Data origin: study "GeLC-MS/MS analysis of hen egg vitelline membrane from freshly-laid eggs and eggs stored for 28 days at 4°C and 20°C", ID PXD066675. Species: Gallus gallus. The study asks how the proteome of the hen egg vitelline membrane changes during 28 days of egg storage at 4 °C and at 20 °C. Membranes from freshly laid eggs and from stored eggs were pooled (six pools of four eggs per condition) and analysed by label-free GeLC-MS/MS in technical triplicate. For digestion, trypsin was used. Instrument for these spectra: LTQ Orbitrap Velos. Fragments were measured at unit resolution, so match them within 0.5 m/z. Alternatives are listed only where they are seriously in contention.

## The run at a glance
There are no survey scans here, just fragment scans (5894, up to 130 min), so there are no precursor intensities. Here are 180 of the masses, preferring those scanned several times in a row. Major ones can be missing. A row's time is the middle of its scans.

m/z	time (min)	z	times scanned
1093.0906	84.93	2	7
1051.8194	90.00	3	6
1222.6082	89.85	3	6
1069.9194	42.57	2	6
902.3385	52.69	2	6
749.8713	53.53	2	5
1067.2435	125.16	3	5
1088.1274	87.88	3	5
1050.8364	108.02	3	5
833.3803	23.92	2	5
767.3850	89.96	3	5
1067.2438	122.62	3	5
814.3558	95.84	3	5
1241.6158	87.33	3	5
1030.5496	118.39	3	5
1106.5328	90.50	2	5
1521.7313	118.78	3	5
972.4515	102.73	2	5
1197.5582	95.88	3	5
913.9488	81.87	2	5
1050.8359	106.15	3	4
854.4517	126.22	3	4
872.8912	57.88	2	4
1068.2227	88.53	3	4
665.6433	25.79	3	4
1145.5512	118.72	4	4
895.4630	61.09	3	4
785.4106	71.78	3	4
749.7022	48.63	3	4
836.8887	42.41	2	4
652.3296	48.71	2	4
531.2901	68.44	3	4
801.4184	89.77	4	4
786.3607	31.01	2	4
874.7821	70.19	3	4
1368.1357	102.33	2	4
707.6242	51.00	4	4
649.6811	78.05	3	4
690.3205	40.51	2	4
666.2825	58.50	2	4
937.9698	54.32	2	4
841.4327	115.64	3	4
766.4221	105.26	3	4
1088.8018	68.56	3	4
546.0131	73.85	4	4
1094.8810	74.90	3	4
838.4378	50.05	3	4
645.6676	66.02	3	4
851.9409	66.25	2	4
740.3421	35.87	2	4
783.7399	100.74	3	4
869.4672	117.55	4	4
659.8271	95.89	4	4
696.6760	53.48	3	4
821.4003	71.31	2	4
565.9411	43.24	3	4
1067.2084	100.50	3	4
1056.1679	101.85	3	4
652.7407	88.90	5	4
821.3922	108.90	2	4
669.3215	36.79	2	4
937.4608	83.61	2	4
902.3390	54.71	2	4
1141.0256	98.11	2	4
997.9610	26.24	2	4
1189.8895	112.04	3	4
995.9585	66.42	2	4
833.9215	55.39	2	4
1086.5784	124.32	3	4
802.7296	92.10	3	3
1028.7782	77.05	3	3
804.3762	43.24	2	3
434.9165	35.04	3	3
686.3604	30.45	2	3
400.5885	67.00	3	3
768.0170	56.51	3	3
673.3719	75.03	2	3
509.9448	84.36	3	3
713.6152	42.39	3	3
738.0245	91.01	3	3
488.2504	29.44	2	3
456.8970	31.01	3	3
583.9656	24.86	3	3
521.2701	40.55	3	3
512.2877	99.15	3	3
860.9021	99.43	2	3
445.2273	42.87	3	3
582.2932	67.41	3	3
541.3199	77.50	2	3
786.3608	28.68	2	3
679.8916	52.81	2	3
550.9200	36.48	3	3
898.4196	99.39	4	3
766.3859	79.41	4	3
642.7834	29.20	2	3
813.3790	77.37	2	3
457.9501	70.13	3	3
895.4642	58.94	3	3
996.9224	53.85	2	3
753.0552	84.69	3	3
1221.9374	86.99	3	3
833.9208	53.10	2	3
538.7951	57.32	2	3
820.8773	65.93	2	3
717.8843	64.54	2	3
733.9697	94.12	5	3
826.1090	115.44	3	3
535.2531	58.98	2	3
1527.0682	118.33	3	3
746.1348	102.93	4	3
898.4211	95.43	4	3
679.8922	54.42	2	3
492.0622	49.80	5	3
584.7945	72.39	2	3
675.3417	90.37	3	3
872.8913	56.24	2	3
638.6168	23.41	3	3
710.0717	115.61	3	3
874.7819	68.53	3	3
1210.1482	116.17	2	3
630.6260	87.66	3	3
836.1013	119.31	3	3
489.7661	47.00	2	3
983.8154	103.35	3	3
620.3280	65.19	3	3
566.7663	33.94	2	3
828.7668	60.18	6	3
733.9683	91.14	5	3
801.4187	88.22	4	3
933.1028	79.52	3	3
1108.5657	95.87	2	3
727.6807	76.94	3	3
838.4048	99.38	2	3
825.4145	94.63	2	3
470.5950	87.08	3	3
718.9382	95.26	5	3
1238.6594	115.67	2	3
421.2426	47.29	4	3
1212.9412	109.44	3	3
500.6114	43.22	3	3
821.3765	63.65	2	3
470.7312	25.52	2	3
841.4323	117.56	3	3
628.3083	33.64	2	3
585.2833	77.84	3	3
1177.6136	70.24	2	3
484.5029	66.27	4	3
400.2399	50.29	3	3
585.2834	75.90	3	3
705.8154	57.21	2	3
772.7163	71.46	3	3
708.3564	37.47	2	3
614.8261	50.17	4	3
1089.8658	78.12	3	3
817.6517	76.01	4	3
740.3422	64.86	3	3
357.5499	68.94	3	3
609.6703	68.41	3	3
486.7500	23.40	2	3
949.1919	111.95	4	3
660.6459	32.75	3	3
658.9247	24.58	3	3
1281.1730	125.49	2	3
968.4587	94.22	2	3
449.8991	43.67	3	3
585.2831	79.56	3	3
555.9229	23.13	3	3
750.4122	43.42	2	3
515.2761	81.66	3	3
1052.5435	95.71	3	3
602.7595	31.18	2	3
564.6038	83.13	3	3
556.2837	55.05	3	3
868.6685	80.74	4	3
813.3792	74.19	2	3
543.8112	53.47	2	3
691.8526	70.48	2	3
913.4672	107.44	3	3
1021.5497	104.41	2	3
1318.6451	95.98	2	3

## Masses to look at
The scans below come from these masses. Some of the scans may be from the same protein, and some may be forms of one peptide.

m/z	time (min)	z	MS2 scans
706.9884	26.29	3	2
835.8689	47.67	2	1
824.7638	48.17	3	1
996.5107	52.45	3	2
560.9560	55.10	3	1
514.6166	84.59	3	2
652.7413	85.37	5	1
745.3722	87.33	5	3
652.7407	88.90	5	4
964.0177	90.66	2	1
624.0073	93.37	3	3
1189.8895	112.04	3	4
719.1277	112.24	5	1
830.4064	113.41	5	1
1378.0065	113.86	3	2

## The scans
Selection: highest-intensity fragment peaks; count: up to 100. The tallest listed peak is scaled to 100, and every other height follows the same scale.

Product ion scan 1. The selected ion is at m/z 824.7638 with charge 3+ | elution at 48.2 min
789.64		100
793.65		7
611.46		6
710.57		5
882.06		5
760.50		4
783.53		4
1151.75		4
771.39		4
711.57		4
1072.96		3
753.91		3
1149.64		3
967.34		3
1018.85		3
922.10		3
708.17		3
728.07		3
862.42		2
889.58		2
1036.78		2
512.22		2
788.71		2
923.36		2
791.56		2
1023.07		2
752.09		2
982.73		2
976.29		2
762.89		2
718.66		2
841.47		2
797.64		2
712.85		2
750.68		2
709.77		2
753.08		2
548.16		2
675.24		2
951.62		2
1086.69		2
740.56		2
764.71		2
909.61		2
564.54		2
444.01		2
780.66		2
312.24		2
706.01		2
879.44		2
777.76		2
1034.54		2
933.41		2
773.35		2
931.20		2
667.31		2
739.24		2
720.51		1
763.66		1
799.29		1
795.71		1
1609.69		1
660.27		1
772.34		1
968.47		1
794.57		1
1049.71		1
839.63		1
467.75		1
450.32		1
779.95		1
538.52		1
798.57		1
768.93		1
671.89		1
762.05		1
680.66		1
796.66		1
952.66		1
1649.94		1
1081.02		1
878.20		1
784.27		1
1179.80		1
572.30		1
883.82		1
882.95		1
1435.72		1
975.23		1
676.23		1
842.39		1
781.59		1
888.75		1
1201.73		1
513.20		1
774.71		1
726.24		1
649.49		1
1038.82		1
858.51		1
Ion assignments: no assignments
Top candidate: unidentified

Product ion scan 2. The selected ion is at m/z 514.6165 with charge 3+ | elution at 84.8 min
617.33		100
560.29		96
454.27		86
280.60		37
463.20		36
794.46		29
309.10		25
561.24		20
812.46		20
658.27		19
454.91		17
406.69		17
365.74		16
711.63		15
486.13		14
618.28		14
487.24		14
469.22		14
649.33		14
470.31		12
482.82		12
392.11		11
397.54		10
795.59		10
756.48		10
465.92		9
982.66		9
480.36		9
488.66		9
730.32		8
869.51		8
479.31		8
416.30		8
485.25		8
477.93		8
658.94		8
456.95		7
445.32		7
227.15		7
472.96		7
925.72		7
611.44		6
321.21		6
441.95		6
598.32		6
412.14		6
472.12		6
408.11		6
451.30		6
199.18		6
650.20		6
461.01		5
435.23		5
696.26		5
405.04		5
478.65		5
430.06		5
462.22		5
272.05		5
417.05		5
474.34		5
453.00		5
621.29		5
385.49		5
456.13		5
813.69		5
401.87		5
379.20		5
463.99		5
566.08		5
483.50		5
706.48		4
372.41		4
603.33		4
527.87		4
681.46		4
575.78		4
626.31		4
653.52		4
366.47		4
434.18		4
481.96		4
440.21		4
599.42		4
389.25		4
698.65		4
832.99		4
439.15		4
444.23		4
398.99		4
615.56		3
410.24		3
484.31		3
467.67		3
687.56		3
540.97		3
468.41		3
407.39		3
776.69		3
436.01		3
Ion assignments: 199.18 -> a2 | 227.15 -> b2 | 280.60 -> y5^2+ | 321.21 -> y2 | 365.74 -> y7^2+ | 392.11 -> y3 | 406.69 -> b8^2+ | 416.30 -> y8^2+ | 454.27 -> b9-H2O^2+ | 463.20 -> y4 | 482.82 -> b10-H2O^2+ | 560.29 -> y5 | 561.24 -> y5 M+1 | 598.32 -> b6 | 617.33 -> y6 | 618.28 -> y6 M+1 | 649.33 -> y13-H2O^2+ | 658.27 -> y13^2+ | 730.32 -> y7 | 794.46 -> b8-H2O | 795.59 -> b8-H2O M+1 | 812.46 -> b8 | 982.66 -> b10
Top candidate: LINAADLTLGPAAC(pam)K, 0.70; else another sequence or form, 0.30
Protein: Zona pellucida sperm-binding protein 3 (ZP3, P79762), if the peptide is right

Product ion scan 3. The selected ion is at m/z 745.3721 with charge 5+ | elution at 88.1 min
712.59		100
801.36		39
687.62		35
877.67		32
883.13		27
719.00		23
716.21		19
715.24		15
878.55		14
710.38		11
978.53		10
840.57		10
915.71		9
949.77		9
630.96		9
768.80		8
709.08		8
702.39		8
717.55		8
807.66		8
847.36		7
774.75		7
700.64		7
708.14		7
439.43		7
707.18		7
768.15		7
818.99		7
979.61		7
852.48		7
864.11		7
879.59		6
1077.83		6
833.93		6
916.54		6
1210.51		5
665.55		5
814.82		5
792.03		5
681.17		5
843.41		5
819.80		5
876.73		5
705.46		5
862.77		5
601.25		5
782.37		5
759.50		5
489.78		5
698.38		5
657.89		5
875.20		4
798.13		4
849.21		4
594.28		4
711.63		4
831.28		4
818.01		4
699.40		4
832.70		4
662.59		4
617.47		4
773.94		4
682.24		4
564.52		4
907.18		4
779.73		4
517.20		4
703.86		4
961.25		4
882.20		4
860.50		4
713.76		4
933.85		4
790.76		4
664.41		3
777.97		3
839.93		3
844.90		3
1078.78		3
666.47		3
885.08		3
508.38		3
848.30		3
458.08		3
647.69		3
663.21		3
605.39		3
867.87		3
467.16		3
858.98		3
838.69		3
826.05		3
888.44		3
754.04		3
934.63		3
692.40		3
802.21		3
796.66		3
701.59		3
Ion assignments: no assignments
Top candidate: no confident match

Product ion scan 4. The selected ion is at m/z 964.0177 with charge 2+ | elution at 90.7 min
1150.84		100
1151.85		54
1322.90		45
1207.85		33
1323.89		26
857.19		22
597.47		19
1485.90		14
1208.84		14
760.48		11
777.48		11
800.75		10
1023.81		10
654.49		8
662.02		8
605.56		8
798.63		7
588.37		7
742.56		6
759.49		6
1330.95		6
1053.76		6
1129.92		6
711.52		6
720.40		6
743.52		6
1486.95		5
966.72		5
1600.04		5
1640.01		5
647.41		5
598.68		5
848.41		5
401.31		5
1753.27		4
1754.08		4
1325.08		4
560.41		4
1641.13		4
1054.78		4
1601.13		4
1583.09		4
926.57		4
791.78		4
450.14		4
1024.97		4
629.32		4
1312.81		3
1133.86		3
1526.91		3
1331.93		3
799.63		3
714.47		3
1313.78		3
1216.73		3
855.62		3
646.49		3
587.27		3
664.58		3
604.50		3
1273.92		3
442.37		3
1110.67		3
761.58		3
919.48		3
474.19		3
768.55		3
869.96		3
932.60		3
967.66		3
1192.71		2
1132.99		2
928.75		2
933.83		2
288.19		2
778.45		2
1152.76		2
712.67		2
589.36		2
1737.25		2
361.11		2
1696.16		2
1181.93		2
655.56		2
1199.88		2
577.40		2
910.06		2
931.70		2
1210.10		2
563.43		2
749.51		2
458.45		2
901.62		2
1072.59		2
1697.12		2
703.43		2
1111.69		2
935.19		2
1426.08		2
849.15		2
Ion assignments: 401.31 -> y3 | 442.37 -> b4 | 577.40 -> a5 | 588.37 -> b5-NH3 | 589.36 -> b5-NH3 M+1 | 597.47 -> y5 | 605.56 -> b5 | 662.02 -> y12^2+ | 711.52 -> y6 | 712.67 -> y6 M+1 | 749.51 -> a6 | 759.49 -> b6-H2O | 760.48 -> b6-NH3 | 761.58 -> b6-NH3 M+1 | 777.48 -> b6 | 778.45 -> b6 M+1 | 798.63 -> y7 | 799.63 -> y7 M+1 | 800.75 -> y14^2+ | 857.19 -> y15^2+ | 966.72 -> y9 | 967.66 -> y9 M+1 | 1053.76 -> y10 | 1054.78 -> y10 M+1 | 1111.69 -> b10-H2O | 1133.86 -> y11-NH3 | 1150.84 -> y11 | 1151.85 -> y11 M+1 | 1216.73 -> b11 | 1312.81 -> b12-H2O | 1322.90 -> y12 | 1323.89 -> y12 M+1 | 1485.90 -> y13 | 1486.95 -> y13 M+1 | 1526.91 -> b14 | 1600.04 -> y14 | 1601.13 -> y14 M+1 | 1640.01 -> b15 | 1641.13 -> b15 M+1
Top candidate: TLINYD(cam)PSPASNPVIIR, 0.75; else another sequence or form, 0.25
Protein: Zona pellucida sperm-binding protein 3 (ZP3, P79762), if the peptide is right

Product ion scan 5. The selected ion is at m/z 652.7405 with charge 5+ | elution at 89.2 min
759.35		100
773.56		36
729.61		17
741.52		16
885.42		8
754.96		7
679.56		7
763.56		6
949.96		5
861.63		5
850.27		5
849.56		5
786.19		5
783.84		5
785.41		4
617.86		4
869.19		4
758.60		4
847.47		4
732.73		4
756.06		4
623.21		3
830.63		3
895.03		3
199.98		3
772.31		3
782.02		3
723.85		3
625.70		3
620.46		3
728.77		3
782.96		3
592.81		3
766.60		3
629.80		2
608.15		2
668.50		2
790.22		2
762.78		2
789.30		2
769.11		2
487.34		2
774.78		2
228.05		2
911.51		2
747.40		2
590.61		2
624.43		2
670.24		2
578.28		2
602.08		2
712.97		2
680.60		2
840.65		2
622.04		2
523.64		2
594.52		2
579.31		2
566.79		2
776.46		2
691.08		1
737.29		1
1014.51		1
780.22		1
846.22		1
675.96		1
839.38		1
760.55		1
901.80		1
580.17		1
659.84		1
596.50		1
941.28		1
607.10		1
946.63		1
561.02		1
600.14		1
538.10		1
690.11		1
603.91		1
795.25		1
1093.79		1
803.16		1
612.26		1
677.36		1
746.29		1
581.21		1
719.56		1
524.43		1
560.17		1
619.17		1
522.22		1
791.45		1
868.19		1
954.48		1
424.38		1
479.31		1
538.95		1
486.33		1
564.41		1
Ion assignments: 617.86 -> b12^2+ | 729.61 -> y19^3+ | 759.35 -> b8-NH3 | 782.02 -> b15^2+ | 847.47 -> b9 | 849.56 -> y15^2+
Top candidate: (cam)-AVAGSHPVAVQC(cam)QEAQLVVTVHRDLFGTGR, 0.50; else AVAGSH(cam)PVAVQC(cam)QEAQLVVTVHRDLFGTGR, 0.20; else another sequence or form, 0.30
Localization is not certain.
Protein: Zona pellucida sperm-binding protein 3 (ZP3, P79762), if the peptide is right

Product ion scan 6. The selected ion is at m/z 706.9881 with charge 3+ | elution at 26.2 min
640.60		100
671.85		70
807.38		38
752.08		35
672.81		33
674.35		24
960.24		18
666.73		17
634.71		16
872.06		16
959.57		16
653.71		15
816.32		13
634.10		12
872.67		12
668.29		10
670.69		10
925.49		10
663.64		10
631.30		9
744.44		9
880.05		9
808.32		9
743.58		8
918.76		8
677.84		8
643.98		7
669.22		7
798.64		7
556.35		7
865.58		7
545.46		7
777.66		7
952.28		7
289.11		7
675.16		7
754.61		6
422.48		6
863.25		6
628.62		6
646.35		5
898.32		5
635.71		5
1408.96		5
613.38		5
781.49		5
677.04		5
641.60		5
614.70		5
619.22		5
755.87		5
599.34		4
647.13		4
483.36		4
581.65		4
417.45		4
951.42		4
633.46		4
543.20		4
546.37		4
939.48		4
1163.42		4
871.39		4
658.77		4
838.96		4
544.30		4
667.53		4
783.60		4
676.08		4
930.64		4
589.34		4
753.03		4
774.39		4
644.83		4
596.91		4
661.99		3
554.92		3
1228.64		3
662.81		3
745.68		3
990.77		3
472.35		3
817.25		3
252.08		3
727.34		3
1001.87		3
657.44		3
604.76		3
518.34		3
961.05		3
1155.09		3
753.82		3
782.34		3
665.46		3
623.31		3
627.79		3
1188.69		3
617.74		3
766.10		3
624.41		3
Ion assignments: 623.31 -> y11^2+ | 640.60 -> y16^3+ | 668.29 -> y17-H2O^3+ or y17-NH3^3+ | 671.85 -> y12^2+ | 674.35 -> y17^3+ | 744.44 -> y6 | 752.08 -> y13^2+ | 816.32 -> y14^2+ | 880.05 -> y15^2+ | 960.24 -> y16^2+
Top candidate: VTC(cam)QQC(cam)PPGTFVAQHC(cam)TK, 0.99
Protein: TNF receptor superfamily member 6b (TNFRSF6B, A0A8V1A134)

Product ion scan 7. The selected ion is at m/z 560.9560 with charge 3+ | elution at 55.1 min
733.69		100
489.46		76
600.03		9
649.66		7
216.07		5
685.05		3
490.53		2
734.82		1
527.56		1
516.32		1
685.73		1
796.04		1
Ion assignments: 216.07 -> b2 | 489.46 -> y12^3+ | 600.03 -> y9^2+ | 649.66 -> y10^2+ | 685.05 -> y11^2+ | 733.69 -> y12^2+
Top candidate: TNPAVIPIEC(pam)HYPR, 0.35; else another sequence or form, 0.65
Protein: Zona pellucida sperm-binding protein 3 (ZP3, P79762), if the peptide is right

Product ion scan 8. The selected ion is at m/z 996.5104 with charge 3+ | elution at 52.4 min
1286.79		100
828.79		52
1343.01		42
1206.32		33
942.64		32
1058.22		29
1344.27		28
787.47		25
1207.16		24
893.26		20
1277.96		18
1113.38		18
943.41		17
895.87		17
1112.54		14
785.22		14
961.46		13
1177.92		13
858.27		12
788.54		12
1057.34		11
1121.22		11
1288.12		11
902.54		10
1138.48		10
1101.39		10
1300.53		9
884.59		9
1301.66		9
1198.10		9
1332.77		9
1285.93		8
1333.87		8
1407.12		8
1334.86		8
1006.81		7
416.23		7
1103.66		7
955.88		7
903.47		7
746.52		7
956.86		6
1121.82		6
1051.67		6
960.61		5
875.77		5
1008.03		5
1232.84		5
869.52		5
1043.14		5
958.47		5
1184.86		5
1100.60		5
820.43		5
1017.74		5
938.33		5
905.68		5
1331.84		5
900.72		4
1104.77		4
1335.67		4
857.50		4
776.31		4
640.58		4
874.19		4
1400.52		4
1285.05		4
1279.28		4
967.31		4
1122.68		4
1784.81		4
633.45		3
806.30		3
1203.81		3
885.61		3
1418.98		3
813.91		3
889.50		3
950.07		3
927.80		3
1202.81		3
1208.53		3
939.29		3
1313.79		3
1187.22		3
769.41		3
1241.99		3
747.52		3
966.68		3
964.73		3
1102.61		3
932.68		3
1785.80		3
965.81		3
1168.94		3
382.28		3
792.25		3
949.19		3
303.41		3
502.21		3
Ion assignments: no assignments
Top candidate: unknown

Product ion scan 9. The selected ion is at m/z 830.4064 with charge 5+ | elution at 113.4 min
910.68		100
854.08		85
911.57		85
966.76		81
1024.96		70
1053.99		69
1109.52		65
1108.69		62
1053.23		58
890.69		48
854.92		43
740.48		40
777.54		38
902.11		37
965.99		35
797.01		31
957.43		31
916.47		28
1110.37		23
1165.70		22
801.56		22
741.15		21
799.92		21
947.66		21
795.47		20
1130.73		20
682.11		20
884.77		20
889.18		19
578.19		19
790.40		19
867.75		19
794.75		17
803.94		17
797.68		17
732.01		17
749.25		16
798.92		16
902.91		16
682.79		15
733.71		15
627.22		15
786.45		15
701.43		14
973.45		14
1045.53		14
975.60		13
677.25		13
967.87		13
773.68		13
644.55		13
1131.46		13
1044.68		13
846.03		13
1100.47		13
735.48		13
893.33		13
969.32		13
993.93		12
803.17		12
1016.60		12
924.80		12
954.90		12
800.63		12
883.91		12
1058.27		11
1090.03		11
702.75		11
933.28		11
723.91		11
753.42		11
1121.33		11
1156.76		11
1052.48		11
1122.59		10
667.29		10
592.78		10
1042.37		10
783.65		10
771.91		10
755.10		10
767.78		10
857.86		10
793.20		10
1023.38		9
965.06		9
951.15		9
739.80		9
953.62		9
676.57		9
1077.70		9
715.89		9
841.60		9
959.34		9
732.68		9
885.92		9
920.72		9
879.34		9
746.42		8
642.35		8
Ion assignments: 578.19 -> b5 | 735.48 -> y6 | 797.01 -> y14^2+ | 854.08 -> y15^2+ | 902.11 -> b15^2+ | 910.68 -> y16^2+ | 965.99 -> b16^2+ or y26^3+ | 1024.96 -> y18^2+ | 1052.48 -> y9 | 1053.23 -> y19^2+ | 1108.69 -> b19^2+ | 1109.52 -> y20^2+
Top candidate: LM(ox)SDDW(ox)STERPFTGFQLGDILNIQAEVSTENHVPLR, 0.45; else LM(ox)SDDWSTERP(ox)FTGFQLGDILNIQAEVSTENHVPLR, 0.20; else another sequence or form, 0.35
Localization is not certain.
Protein: Zona pellucida sperm-binding protein 3 (ZP3, P79762), if the peptide is right

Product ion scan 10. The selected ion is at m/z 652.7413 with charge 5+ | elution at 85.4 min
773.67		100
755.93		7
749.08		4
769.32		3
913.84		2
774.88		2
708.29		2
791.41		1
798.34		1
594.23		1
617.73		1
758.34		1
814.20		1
Ion assignments: no assignments
Top candidate: unassigned

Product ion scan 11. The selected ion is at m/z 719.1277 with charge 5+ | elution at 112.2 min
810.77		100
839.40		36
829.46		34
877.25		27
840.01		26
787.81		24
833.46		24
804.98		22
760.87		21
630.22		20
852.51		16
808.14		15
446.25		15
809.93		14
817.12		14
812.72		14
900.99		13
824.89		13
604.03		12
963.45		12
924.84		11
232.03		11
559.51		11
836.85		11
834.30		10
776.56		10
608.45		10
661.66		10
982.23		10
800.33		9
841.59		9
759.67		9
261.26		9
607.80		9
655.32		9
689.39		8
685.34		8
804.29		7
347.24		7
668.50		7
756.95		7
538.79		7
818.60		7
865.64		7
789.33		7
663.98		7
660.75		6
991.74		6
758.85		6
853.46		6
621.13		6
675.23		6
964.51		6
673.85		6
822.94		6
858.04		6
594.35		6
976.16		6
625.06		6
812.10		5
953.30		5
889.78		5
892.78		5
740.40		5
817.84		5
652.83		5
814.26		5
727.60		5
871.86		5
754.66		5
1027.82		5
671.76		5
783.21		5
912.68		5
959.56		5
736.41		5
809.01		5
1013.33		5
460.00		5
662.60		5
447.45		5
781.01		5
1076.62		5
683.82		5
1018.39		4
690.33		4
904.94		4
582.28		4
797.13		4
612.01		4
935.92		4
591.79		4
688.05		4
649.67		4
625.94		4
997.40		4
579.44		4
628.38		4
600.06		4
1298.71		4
Ion assignments: no assignments
Top candidate: unknown

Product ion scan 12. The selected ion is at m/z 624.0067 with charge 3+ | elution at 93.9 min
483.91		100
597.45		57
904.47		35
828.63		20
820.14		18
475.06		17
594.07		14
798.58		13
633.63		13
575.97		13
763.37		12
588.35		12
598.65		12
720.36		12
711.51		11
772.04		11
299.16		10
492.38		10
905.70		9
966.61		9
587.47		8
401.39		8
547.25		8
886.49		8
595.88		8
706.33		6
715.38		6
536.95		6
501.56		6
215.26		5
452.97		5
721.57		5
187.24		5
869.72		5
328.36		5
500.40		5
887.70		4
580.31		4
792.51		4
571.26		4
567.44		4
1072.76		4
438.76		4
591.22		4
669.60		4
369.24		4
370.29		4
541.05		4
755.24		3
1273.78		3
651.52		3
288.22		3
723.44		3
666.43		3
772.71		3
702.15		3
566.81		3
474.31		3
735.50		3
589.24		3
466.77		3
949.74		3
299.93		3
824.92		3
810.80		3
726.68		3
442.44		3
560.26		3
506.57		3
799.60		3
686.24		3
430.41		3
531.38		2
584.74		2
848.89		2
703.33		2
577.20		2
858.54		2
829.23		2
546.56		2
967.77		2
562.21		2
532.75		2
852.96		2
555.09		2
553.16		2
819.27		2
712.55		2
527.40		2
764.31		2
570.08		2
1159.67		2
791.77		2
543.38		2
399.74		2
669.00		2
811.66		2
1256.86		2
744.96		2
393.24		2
Ion assignments: 187.24 -> a2 | 215.26 -> b2 | 288.22 -> y2 | 299.16 -> y5^2+ | 328.36 -> b3 | 401.39 -> y3 | 442.44 -> b4 | 475.06 -> y9-H2O^2+ | 483.91 -> y9^2+ | 492.38 -> b9-H2O^2+ | 500.40 -> y4 | 536.95 -> b10^2+ | 575.97 -> y11^2+ | 588.35 -> b5-NH3 | 589.24 -> b5-NH3 M+1 | 597.45 -> y5 | 633.63 -> y12^2+ | 711.51 -> y6 | 712.55 -> y6 M+1 | 720.36 -> b6 | 735.50 -> b14^2+ | 772.04 -> y14^2+ | 798.58 -> y7 | 799.60 -> y7 M+1 | 828.63 -> y15^2+ | 886.49 -> b8-H2O | 904.47 -> b8 | 966.61 -> y9 | 967.77 -> y9 M+1 | 1159.67 -> b11 | 1273.78 -> b12
Top candidate: TLINYDPSPASNPVIIR, 0.99
Protein: Zona pellucida sperm-binding protein 3 (ZP3, P79762)

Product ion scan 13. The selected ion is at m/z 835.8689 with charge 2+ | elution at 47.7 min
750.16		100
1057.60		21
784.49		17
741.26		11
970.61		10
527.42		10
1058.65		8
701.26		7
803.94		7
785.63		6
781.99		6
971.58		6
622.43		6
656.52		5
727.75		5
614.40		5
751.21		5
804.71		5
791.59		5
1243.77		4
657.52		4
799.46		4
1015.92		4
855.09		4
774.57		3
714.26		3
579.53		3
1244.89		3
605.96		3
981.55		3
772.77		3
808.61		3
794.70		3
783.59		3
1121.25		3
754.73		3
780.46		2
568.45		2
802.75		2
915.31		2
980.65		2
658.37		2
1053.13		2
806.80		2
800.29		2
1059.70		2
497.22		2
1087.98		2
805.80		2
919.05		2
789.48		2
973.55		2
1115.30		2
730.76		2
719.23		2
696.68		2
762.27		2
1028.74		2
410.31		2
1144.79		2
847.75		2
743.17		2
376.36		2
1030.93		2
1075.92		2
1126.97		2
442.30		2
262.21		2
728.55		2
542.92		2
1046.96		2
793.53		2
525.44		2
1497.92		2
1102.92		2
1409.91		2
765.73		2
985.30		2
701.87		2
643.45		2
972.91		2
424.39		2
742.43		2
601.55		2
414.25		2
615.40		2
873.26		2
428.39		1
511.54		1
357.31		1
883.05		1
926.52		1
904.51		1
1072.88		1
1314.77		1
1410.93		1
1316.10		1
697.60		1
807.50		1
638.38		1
Ion assignments: 527.42 -> y4 | 614.40 -> b6 | 615.40 -> b6 M+1 | 622.43 -> y10^2+ | 656.52 -> y5 | 741.26 -> y13-H2O^2+ | 750.16 -> y13^2+ | 784.49 -> y7 | 785.63 -> y7 M+1 | 970.61 -> y8 | 971.58 -> y8 M+1 | 1057.60 -> y9 | 1058.65 -> y9 M+1 | 1243.77 -> y10 | 1244.89 -> y10 M+1
Top candidate: GDPSAWSWGAEAH(cam)SR, 0.70; else another sequence or form, 0.30
Protein: Zona pellucida sperm-binding protein 3 (ZP3, P79762), if the peptide is right

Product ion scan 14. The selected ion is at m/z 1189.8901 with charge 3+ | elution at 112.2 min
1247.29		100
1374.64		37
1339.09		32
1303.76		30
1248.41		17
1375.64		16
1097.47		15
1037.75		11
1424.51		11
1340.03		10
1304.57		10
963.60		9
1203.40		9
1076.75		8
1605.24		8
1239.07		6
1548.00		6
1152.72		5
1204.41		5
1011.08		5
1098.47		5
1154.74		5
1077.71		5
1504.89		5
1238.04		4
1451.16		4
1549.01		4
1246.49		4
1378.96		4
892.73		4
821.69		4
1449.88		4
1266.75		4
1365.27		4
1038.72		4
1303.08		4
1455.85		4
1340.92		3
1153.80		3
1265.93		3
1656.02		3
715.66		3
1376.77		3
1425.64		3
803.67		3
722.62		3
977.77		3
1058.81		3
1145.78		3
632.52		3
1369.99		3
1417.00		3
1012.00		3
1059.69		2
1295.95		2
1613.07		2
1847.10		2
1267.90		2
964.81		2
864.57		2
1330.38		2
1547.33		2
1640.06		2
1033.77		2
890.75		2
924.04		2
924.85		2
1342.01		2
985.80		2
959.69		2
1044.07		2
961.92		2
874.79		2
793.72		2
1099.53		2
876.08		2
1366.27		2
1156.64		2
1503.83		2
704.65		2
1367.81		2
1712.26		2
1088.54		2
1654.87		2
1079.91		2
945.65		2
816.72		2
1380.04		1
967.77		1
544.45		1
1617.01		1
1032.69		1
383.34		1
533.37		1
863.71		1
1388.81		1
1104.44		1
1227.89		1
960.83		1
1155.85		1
Ion assignments: 722.62 -> b6 | 803.67 -> b7-H2O | 821.69 -> b7 | 864.57 -> a8 | 892.73 -> b8 | 963.60 -> b9 | 1011.08 -> y18^2+ | 1037.75 -> y9 | 1038.72 -> y9 M+1 | 1058.81 -> b10-H2O | 1076.75 -> b10 | 1077.71 -> b10 M+1 | 1097.47 -> y20^2+ | 1152.72 -> y10 | 1153.80 -> y10 M+1 | 1154.74 -> y21^2+ | 1203.40 -> y22^2+ | 1265.93 -> y11 | 1339.09 -> y25^2+ | 1374.64 -> y26^2+ | 1378.96 -> y12 | 1380.04 -> y12 M+1 | 1449.88 -> y13 | 1547.33 -> y29^2+ | 1548.00 -> b15 | 1549.01 -> b15 M+1 | 1613.07 -> y14 | 1847.10 -> y16
Top candidate: LFVDSC(cam)VAALSPDGDSSPHYAIIDFNGC(cam)LVDGR, 0.99
Protein: Zona pellucida sperm-binding protein 3 (ZP3, P79762)

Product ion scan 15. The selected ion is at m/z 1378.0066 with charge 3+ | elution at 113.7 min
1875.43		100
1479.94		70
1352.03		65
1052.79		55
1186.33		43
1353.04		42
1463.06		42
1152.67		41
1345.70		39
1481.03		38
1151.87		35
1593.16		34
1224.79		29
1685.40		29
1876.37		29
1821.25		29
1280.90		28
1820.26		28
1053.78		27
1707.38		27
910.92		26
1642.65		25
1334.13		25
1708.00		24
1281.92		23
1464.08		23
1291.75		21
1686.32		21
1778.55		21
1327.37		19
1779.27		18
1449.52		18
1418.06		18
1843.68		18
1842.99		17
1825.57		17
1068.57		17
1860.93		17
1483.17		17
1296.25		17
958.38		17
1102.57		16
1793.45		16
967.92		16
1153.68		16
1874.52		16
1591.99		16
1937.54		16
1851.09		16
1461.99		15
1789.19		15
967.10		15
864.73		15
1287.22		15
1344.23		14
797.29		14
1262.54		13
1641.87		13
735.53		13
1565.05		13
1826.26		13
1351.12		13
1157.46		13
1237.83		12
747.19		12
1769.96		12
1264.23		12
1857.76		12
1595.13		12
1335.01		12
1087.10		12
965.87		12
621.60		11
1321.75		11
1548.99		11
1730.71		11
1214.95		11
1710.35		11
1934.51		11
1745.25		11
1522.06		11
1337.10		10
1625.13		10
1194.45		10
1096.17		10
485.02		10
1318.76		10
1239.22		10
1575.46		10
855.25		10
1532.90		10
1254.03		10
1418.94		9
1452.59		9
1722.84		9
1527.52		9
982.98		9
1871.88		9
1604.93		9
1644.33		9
Ion assignments: 621.60 -> y5 | 735.53 -> y6 | 797.29 -> y14^2+ | 864.73 -> y7 | 910.92 -> y16^2+ | 958.38 -> b16^2+ | 965.87 -> y8 | 1052.79 -> y9 | 1053.78 -> y9 M+1 | 1151.87 -> y10 | 1157.46 -> b20^2+ | 1237.83 -> b10 | 1280.90 -> y11 | 1281.92 -> y11 M+1 | 1291.75 -> y34^3+ | 1327.37 -> b23^2+ | 1352.03 -> y12 | 1353.04 -> y12 M+1 | 1418.06 -> b25-H2O^2+ | 1461.99 -> y13-H2O | 1479.94 -> y13 | 1481.03 -> y13 M+1 | 1593.16 -> y14 | 1820.26 -> y16 | 1821.25 -> y16 M+1 | 1874.52 -> b33^2+
Top candidate: LM(ox)SDDWSTERPFTGFQLGDILNIQAEVSTENHVPLR, 0.90
Protein: Zona pellucida sperm-binding protein 3 (ZP3, P79762)

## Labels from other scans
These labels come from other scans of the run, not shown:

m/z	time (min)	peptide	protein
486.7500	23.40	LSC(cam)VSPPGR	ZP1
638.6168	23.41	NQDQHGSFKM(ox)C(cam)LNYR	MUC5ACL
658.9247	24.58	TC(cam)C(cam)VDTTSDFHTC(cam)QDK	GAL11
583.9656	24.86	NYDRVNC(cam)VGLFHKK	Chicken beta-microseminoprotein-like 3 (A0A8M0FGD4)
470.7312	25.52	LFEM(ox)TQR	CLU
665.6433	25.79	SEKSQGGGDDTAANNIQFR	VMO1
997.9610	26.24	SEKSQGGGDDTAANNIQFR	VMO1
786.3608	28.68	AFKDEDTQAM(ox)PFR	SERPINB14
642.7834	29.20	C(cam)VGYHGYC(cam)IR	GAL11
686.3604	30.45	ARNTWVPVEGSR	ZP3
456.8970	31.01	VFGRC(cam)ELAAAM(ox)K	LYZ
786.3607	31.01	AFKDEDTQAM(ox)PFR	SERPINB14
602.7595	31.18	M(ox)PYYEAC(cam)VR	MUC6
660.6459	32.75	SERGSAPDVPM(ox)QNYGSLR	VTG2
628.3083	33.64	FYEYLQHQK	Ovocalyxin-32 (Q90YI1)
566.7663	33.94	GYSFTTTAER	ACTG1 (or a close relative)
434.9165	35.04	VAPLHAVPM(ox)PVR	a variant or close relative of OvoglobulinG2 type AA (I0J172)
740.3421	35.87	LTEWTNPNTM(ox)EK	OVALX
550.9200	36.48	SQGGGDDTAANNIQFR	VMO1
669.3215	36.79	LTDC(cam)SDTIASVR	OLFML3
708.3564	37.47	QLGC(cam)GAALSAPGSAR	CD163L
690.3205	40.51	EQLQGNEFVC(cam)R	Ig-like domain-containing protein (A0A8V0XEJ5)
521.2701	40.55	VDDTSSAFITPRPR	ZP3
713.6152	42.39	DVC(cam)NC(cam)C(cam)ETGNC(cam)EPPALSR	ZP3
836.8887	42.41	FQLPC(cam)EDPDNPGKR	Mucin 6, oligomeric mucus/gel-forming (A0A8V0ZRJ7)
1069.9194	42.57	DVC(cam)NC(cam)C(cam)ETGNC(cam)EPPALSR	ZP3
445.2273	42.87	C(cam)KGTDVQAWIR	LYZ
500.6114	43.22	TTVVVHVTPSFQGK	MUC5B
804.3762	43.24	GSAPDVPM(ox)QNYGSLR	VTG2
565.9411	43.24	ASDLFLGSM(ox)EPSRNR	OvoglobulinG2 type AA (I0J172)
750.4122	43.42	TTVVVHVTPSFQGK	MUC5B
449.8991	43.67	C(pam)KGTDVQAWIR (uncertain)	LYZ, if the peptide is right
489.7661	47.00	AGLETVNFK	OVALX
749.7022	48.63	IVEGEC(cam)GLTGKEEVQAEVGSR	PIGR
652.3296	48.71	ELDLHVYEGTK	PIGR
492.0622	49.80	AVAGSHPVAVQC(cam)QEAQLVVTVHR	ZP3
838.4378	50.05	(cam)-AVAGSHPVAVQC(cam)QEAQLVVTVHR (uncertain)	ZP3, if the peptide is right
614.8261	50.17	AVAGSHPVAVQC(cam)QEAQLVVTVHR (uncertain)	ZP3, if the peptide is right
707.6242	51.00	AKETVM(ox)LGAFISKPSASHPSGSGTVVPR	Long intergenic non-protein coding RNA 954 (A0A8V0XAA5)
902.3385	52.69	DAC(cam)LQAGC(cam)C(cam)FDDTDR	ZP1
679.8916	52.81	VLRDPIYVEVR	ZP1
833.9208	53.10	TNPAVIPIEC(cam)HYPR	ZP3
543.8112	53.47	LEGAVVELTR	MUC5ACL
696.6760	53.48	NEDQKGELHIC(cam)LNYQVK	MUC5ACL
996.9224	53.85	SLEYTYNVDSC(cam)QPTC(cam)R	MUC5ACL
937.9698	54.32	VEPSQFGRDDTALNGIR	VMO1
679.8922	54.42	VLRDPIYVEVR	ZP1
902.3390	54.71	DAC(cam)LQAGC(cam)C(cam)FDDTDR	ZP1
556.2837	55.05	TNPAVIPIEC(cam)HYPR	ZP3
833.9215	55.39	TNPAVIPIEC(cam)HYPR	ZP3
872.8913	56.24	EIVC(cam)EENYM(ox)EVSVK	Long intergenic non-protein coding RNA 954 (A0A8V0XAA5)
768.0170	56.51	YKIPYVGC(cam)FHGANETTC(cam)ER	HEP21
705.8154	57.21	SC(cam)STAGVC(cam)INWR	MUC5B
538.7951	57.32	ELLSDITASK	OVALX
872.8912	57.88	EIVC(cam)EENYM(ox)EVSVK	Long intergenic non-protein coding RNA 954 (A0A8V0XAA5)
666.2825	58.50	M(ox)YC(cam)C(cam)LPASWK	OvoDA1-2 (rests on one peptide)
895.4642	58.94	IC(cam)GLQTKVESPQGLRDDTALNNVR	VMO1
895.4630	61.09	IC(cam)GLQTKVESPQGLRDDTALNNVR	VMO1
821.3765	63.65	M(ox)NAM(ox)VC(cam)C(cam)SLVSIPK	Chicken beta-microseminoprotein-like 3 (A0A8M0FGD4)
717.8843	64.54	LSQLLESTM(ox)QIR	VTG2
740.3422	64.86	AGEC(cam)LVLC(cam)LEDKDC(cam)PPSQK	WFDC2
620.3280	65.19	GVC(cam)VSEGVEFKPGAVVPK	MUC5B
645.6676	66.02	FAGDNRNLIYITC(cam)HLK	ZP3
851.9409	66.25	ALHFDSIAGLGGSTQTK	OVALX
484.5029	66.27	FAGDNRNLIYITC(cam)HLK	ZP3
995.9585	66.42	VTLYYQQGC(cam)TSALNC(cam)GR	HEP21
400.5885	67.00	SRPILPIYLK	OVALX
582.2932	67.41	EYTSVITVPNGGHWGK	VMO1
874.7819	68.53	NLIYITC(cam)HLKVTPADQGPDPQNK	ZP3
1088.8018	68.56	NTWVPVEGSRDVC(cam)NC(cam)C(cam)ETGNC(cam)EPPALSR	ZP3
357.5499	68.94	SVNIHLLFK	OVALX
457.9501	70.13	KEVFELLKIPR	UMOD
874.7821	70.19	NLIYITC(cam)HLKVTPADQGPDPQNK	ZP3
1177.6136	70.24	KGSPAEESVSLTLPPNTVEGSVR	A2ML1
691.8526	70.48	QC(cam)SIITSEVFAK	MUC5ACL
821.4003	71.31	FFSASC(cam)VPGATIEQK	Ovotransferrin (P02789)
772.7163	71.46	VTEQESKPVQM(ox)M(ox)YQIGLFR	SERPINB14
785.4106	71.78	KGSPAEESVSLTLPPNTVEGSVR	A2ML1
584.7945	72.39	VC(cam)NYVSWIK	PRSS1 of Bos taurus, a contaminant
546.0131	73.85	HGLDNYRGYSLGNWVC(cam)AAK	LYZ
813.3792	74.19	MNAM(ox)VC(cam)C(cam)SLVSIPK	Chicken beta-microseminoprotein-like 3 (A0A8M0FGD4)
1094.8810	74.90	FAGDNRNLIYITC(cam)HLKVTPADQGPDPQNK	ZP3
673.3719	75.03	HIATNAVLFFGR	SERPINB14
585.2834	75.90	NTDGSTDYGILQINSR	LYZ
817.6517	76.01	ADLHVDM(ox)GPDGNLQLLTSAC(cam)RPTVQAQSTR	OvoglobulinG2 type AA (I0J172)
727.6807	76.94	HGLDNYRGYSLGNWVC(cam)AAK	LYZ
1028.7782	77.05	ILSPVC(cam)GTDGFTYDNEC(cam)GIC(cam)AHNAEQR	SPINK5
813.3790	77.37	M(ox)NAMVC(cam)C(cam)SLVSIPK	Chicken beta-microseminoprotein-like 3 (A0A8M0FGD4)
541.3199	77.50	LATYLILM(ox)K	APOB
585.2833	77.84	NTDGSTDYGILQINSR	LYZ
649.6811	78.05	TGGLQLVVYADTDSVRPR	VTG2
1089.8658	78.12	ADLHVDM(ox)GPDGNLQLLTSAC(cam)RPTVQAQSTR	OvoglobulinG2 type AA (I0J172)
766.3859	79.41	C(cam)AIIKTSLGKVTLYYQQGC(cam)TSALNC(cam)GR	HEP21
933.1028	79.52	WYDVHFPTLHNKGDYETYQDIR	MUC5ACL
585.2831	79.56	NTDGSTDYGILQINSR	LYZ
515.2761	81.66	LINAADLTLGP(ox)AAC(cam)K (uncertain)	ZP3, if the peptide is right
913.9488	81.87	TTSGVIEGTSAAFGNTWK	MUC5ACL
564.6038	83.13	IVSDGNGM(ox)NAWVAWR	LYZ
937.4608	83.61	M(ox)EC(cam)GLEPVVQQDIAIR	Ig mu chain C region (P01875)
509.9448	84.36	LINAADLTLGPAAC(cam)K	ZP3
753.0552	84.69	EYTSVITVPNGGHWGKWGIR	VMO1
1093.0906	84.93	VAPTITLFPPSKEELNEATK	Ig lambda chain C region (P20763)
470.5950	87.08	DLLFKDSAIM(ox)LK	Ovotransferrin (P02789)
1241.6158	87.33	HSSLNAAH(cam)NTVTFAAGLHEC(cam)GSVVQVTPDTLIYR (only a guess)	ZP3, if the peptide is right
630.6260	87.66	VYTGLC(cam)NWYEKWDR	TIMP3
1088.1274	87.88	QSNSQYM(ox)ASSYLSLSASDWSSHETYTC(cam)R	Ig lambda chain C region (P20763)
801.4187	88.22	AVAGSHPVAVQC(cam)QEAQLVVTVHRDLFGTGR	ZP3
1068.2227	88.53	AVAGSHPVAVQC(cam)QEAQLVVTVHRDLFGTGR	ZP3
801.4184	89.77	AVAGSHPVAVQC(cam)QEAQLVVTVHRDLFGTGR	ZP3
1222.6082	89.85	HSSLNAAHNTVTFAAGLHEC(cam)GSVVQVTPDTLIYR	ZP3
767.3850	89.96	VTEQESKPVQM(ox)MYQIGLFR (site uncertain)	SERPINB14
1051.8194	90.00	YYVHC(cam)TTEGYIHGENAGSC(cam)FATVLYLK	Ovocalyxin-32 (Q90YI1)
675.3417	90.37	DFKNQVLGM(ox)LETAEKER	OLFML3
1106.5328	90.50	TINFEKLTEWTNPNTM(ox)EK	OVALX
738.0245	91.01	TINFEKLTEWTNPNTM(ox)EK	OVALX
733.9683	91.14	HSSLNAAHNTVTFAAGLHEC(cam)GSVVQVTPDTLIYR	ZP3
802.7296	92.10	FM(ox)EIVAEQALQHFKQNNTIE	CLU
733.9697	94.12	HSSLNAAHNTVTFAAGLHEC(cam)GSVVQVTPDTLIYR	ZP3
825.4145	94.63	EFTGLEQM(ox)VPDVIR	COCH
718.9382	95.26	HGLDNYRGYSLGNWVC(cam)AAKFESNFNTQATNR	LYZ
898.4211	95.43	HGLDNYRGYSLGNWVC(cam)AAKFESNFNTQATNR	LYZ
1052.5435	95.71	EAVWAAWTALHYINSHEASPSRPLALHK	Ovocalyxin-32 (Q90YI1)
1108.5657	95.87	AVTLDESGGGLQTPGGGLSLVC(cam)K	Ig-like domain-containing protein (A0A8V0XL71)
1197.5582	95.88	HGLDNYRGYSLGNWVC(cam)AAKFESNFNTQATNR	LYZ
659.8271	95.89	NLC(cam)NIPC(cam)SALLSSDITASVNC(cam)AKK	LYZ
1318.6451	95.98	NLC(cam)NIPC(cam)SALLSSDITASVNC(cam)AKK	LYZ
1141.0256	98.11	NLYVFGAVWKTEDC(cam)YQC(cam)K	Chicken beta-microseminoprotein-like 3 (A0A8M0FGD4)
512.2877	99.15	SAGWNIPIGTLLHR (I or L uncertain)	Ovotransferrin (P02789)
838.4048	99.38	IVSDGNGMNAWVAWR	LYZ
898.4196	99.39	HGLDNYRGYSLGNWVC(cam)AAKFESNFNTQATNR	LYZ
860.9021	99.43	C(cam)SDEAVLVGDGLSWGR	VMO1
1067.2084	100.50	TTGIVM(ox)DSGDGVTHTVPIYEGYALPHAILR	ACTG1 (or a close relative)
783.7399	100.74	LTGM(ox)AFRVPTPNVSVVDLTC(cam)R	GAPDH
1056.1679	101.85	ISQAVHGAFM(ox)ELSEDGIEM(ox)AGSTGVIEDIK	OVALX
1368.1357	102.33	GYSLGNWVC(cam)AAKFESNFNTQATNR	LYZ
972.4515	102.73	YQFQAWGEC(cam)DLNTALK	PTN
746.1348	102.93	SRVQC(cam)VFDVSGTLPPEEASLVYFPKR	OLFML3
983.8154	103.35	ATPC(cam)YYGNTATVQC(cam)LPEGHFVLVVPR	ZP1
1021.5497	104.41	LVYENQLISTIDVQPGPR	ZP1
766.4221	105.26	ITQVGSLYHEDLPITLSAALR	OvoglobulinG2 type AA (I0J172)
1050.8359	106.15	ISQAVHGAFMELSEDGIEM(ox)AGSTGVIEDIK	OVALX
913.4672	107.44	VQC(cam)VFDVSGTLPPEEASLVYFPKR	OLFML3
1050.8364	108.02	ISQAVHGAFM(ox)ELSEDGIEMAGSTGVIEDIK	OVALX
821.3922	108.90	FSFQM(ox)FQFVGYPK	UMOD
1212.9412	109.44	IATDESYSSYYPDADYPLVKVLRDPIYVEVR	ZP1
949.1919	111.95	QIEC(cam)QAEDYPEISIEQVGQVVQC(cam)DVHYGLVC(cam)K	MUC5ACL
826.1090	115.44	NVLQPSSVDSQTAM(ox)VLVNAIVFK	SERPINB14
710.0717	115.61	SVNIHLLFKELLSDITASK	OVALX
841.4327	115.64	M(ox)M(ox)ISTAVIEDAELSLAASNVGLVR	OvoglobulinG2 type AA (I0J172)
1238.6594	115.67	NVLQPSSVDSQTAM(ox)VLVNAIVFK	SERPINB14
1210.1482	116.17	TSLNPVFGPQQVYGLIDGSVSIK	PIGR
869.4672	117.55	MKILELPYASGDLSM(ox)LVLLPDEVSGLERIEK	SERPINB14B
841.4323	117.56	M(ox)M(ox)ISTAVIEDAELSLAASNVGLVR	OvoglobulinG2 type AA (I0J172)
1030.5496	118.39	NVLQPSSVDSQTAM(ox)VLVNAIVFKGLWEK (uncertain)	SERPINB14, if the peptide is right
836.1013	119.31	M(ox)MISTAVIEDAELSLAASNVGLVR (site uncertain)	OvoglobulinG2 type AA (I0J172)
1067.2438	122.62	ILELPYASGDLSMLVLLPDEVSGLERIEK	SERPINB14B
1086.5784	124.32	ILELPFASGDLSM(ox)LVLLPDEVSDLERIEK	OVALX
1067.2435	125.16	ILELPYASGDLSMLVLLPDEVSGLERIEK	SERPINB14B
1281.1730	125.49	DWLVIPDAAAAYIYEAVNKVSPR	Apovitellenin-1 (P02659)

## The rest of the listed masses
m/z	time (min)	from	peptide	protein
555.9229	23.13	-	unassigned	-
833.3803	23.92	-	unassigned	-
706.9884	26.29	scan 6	VTC(cam)QQC(cam)PPGTFVAQHC(cam)TK	TNFRSF6B
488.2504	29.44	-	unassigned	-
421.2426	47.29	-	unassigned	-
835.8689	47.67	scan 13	GDPSAWSWGAEAH(cam)SR (uncertain)	ZP3, if the peptide is right
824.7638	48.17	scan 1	unassigned	-
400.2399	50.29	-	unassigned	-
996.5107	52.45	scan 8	unassigned	-
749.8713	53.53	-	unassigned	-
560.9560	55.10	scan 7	TNPAVIPIEC(pam)HYPR (only a guess)	ZP3, if the peptide is right
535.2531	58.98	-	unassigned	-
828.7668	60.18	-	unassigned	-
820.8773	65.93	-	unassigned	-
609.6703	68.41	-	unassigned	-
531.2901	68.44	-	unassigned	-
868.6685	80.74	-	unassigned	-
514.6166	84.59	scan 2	LINAADLTLGPAAC(pam)K (uncertain)	ZP3, if the peptide is right
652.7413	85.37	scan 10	unassigned	-
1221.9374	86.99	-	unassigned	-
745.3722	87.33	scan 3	unassigned	-
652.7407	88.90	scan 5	(cam)-AVAGSHPVAVQC(cam)QEAQLVVTVHRDLFGTGR (only a guess)	ZP3, if the peptide is right
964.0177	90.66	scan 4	TLINYD(cam)PSPASNPVIIR (uncertain)	ZP3, if the peptide is right
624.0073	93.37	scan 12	TLINYDPSPASNPVIIR	ZP3
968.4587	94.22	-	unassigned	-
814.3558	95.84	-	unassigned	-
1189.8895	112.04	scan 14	LFVDSC(cam)VAALSPDGDSSPHYAIIDFNGC(cam)LVDGR	ZP3
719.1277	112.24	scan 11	unassigned	-
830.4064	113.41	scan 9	LM(ox)SDDW(ox)STERPFTGFQLGDILNIQAEVSTENHVPLR (only a guess)	ZP3, if the peptide is right
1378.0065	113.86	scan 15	LM(ox)SDDWSTERPFTGFQLGDILNIQAEVSTENHVPLR	ZP3
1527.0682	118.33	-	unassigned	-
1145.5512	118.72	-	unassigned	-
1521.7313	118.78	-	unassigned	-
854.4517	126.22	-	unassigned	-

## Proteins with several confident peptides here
- Scans 12, 14 and 15: 3 peptides of Zona pellucida sperm-binding protein 3 (ZP3, P79762). These scans cover residues 126-142 and 188-256 of its 437 residues. Scans 2, 4, 5, 7, 9 and 13 may belong here too.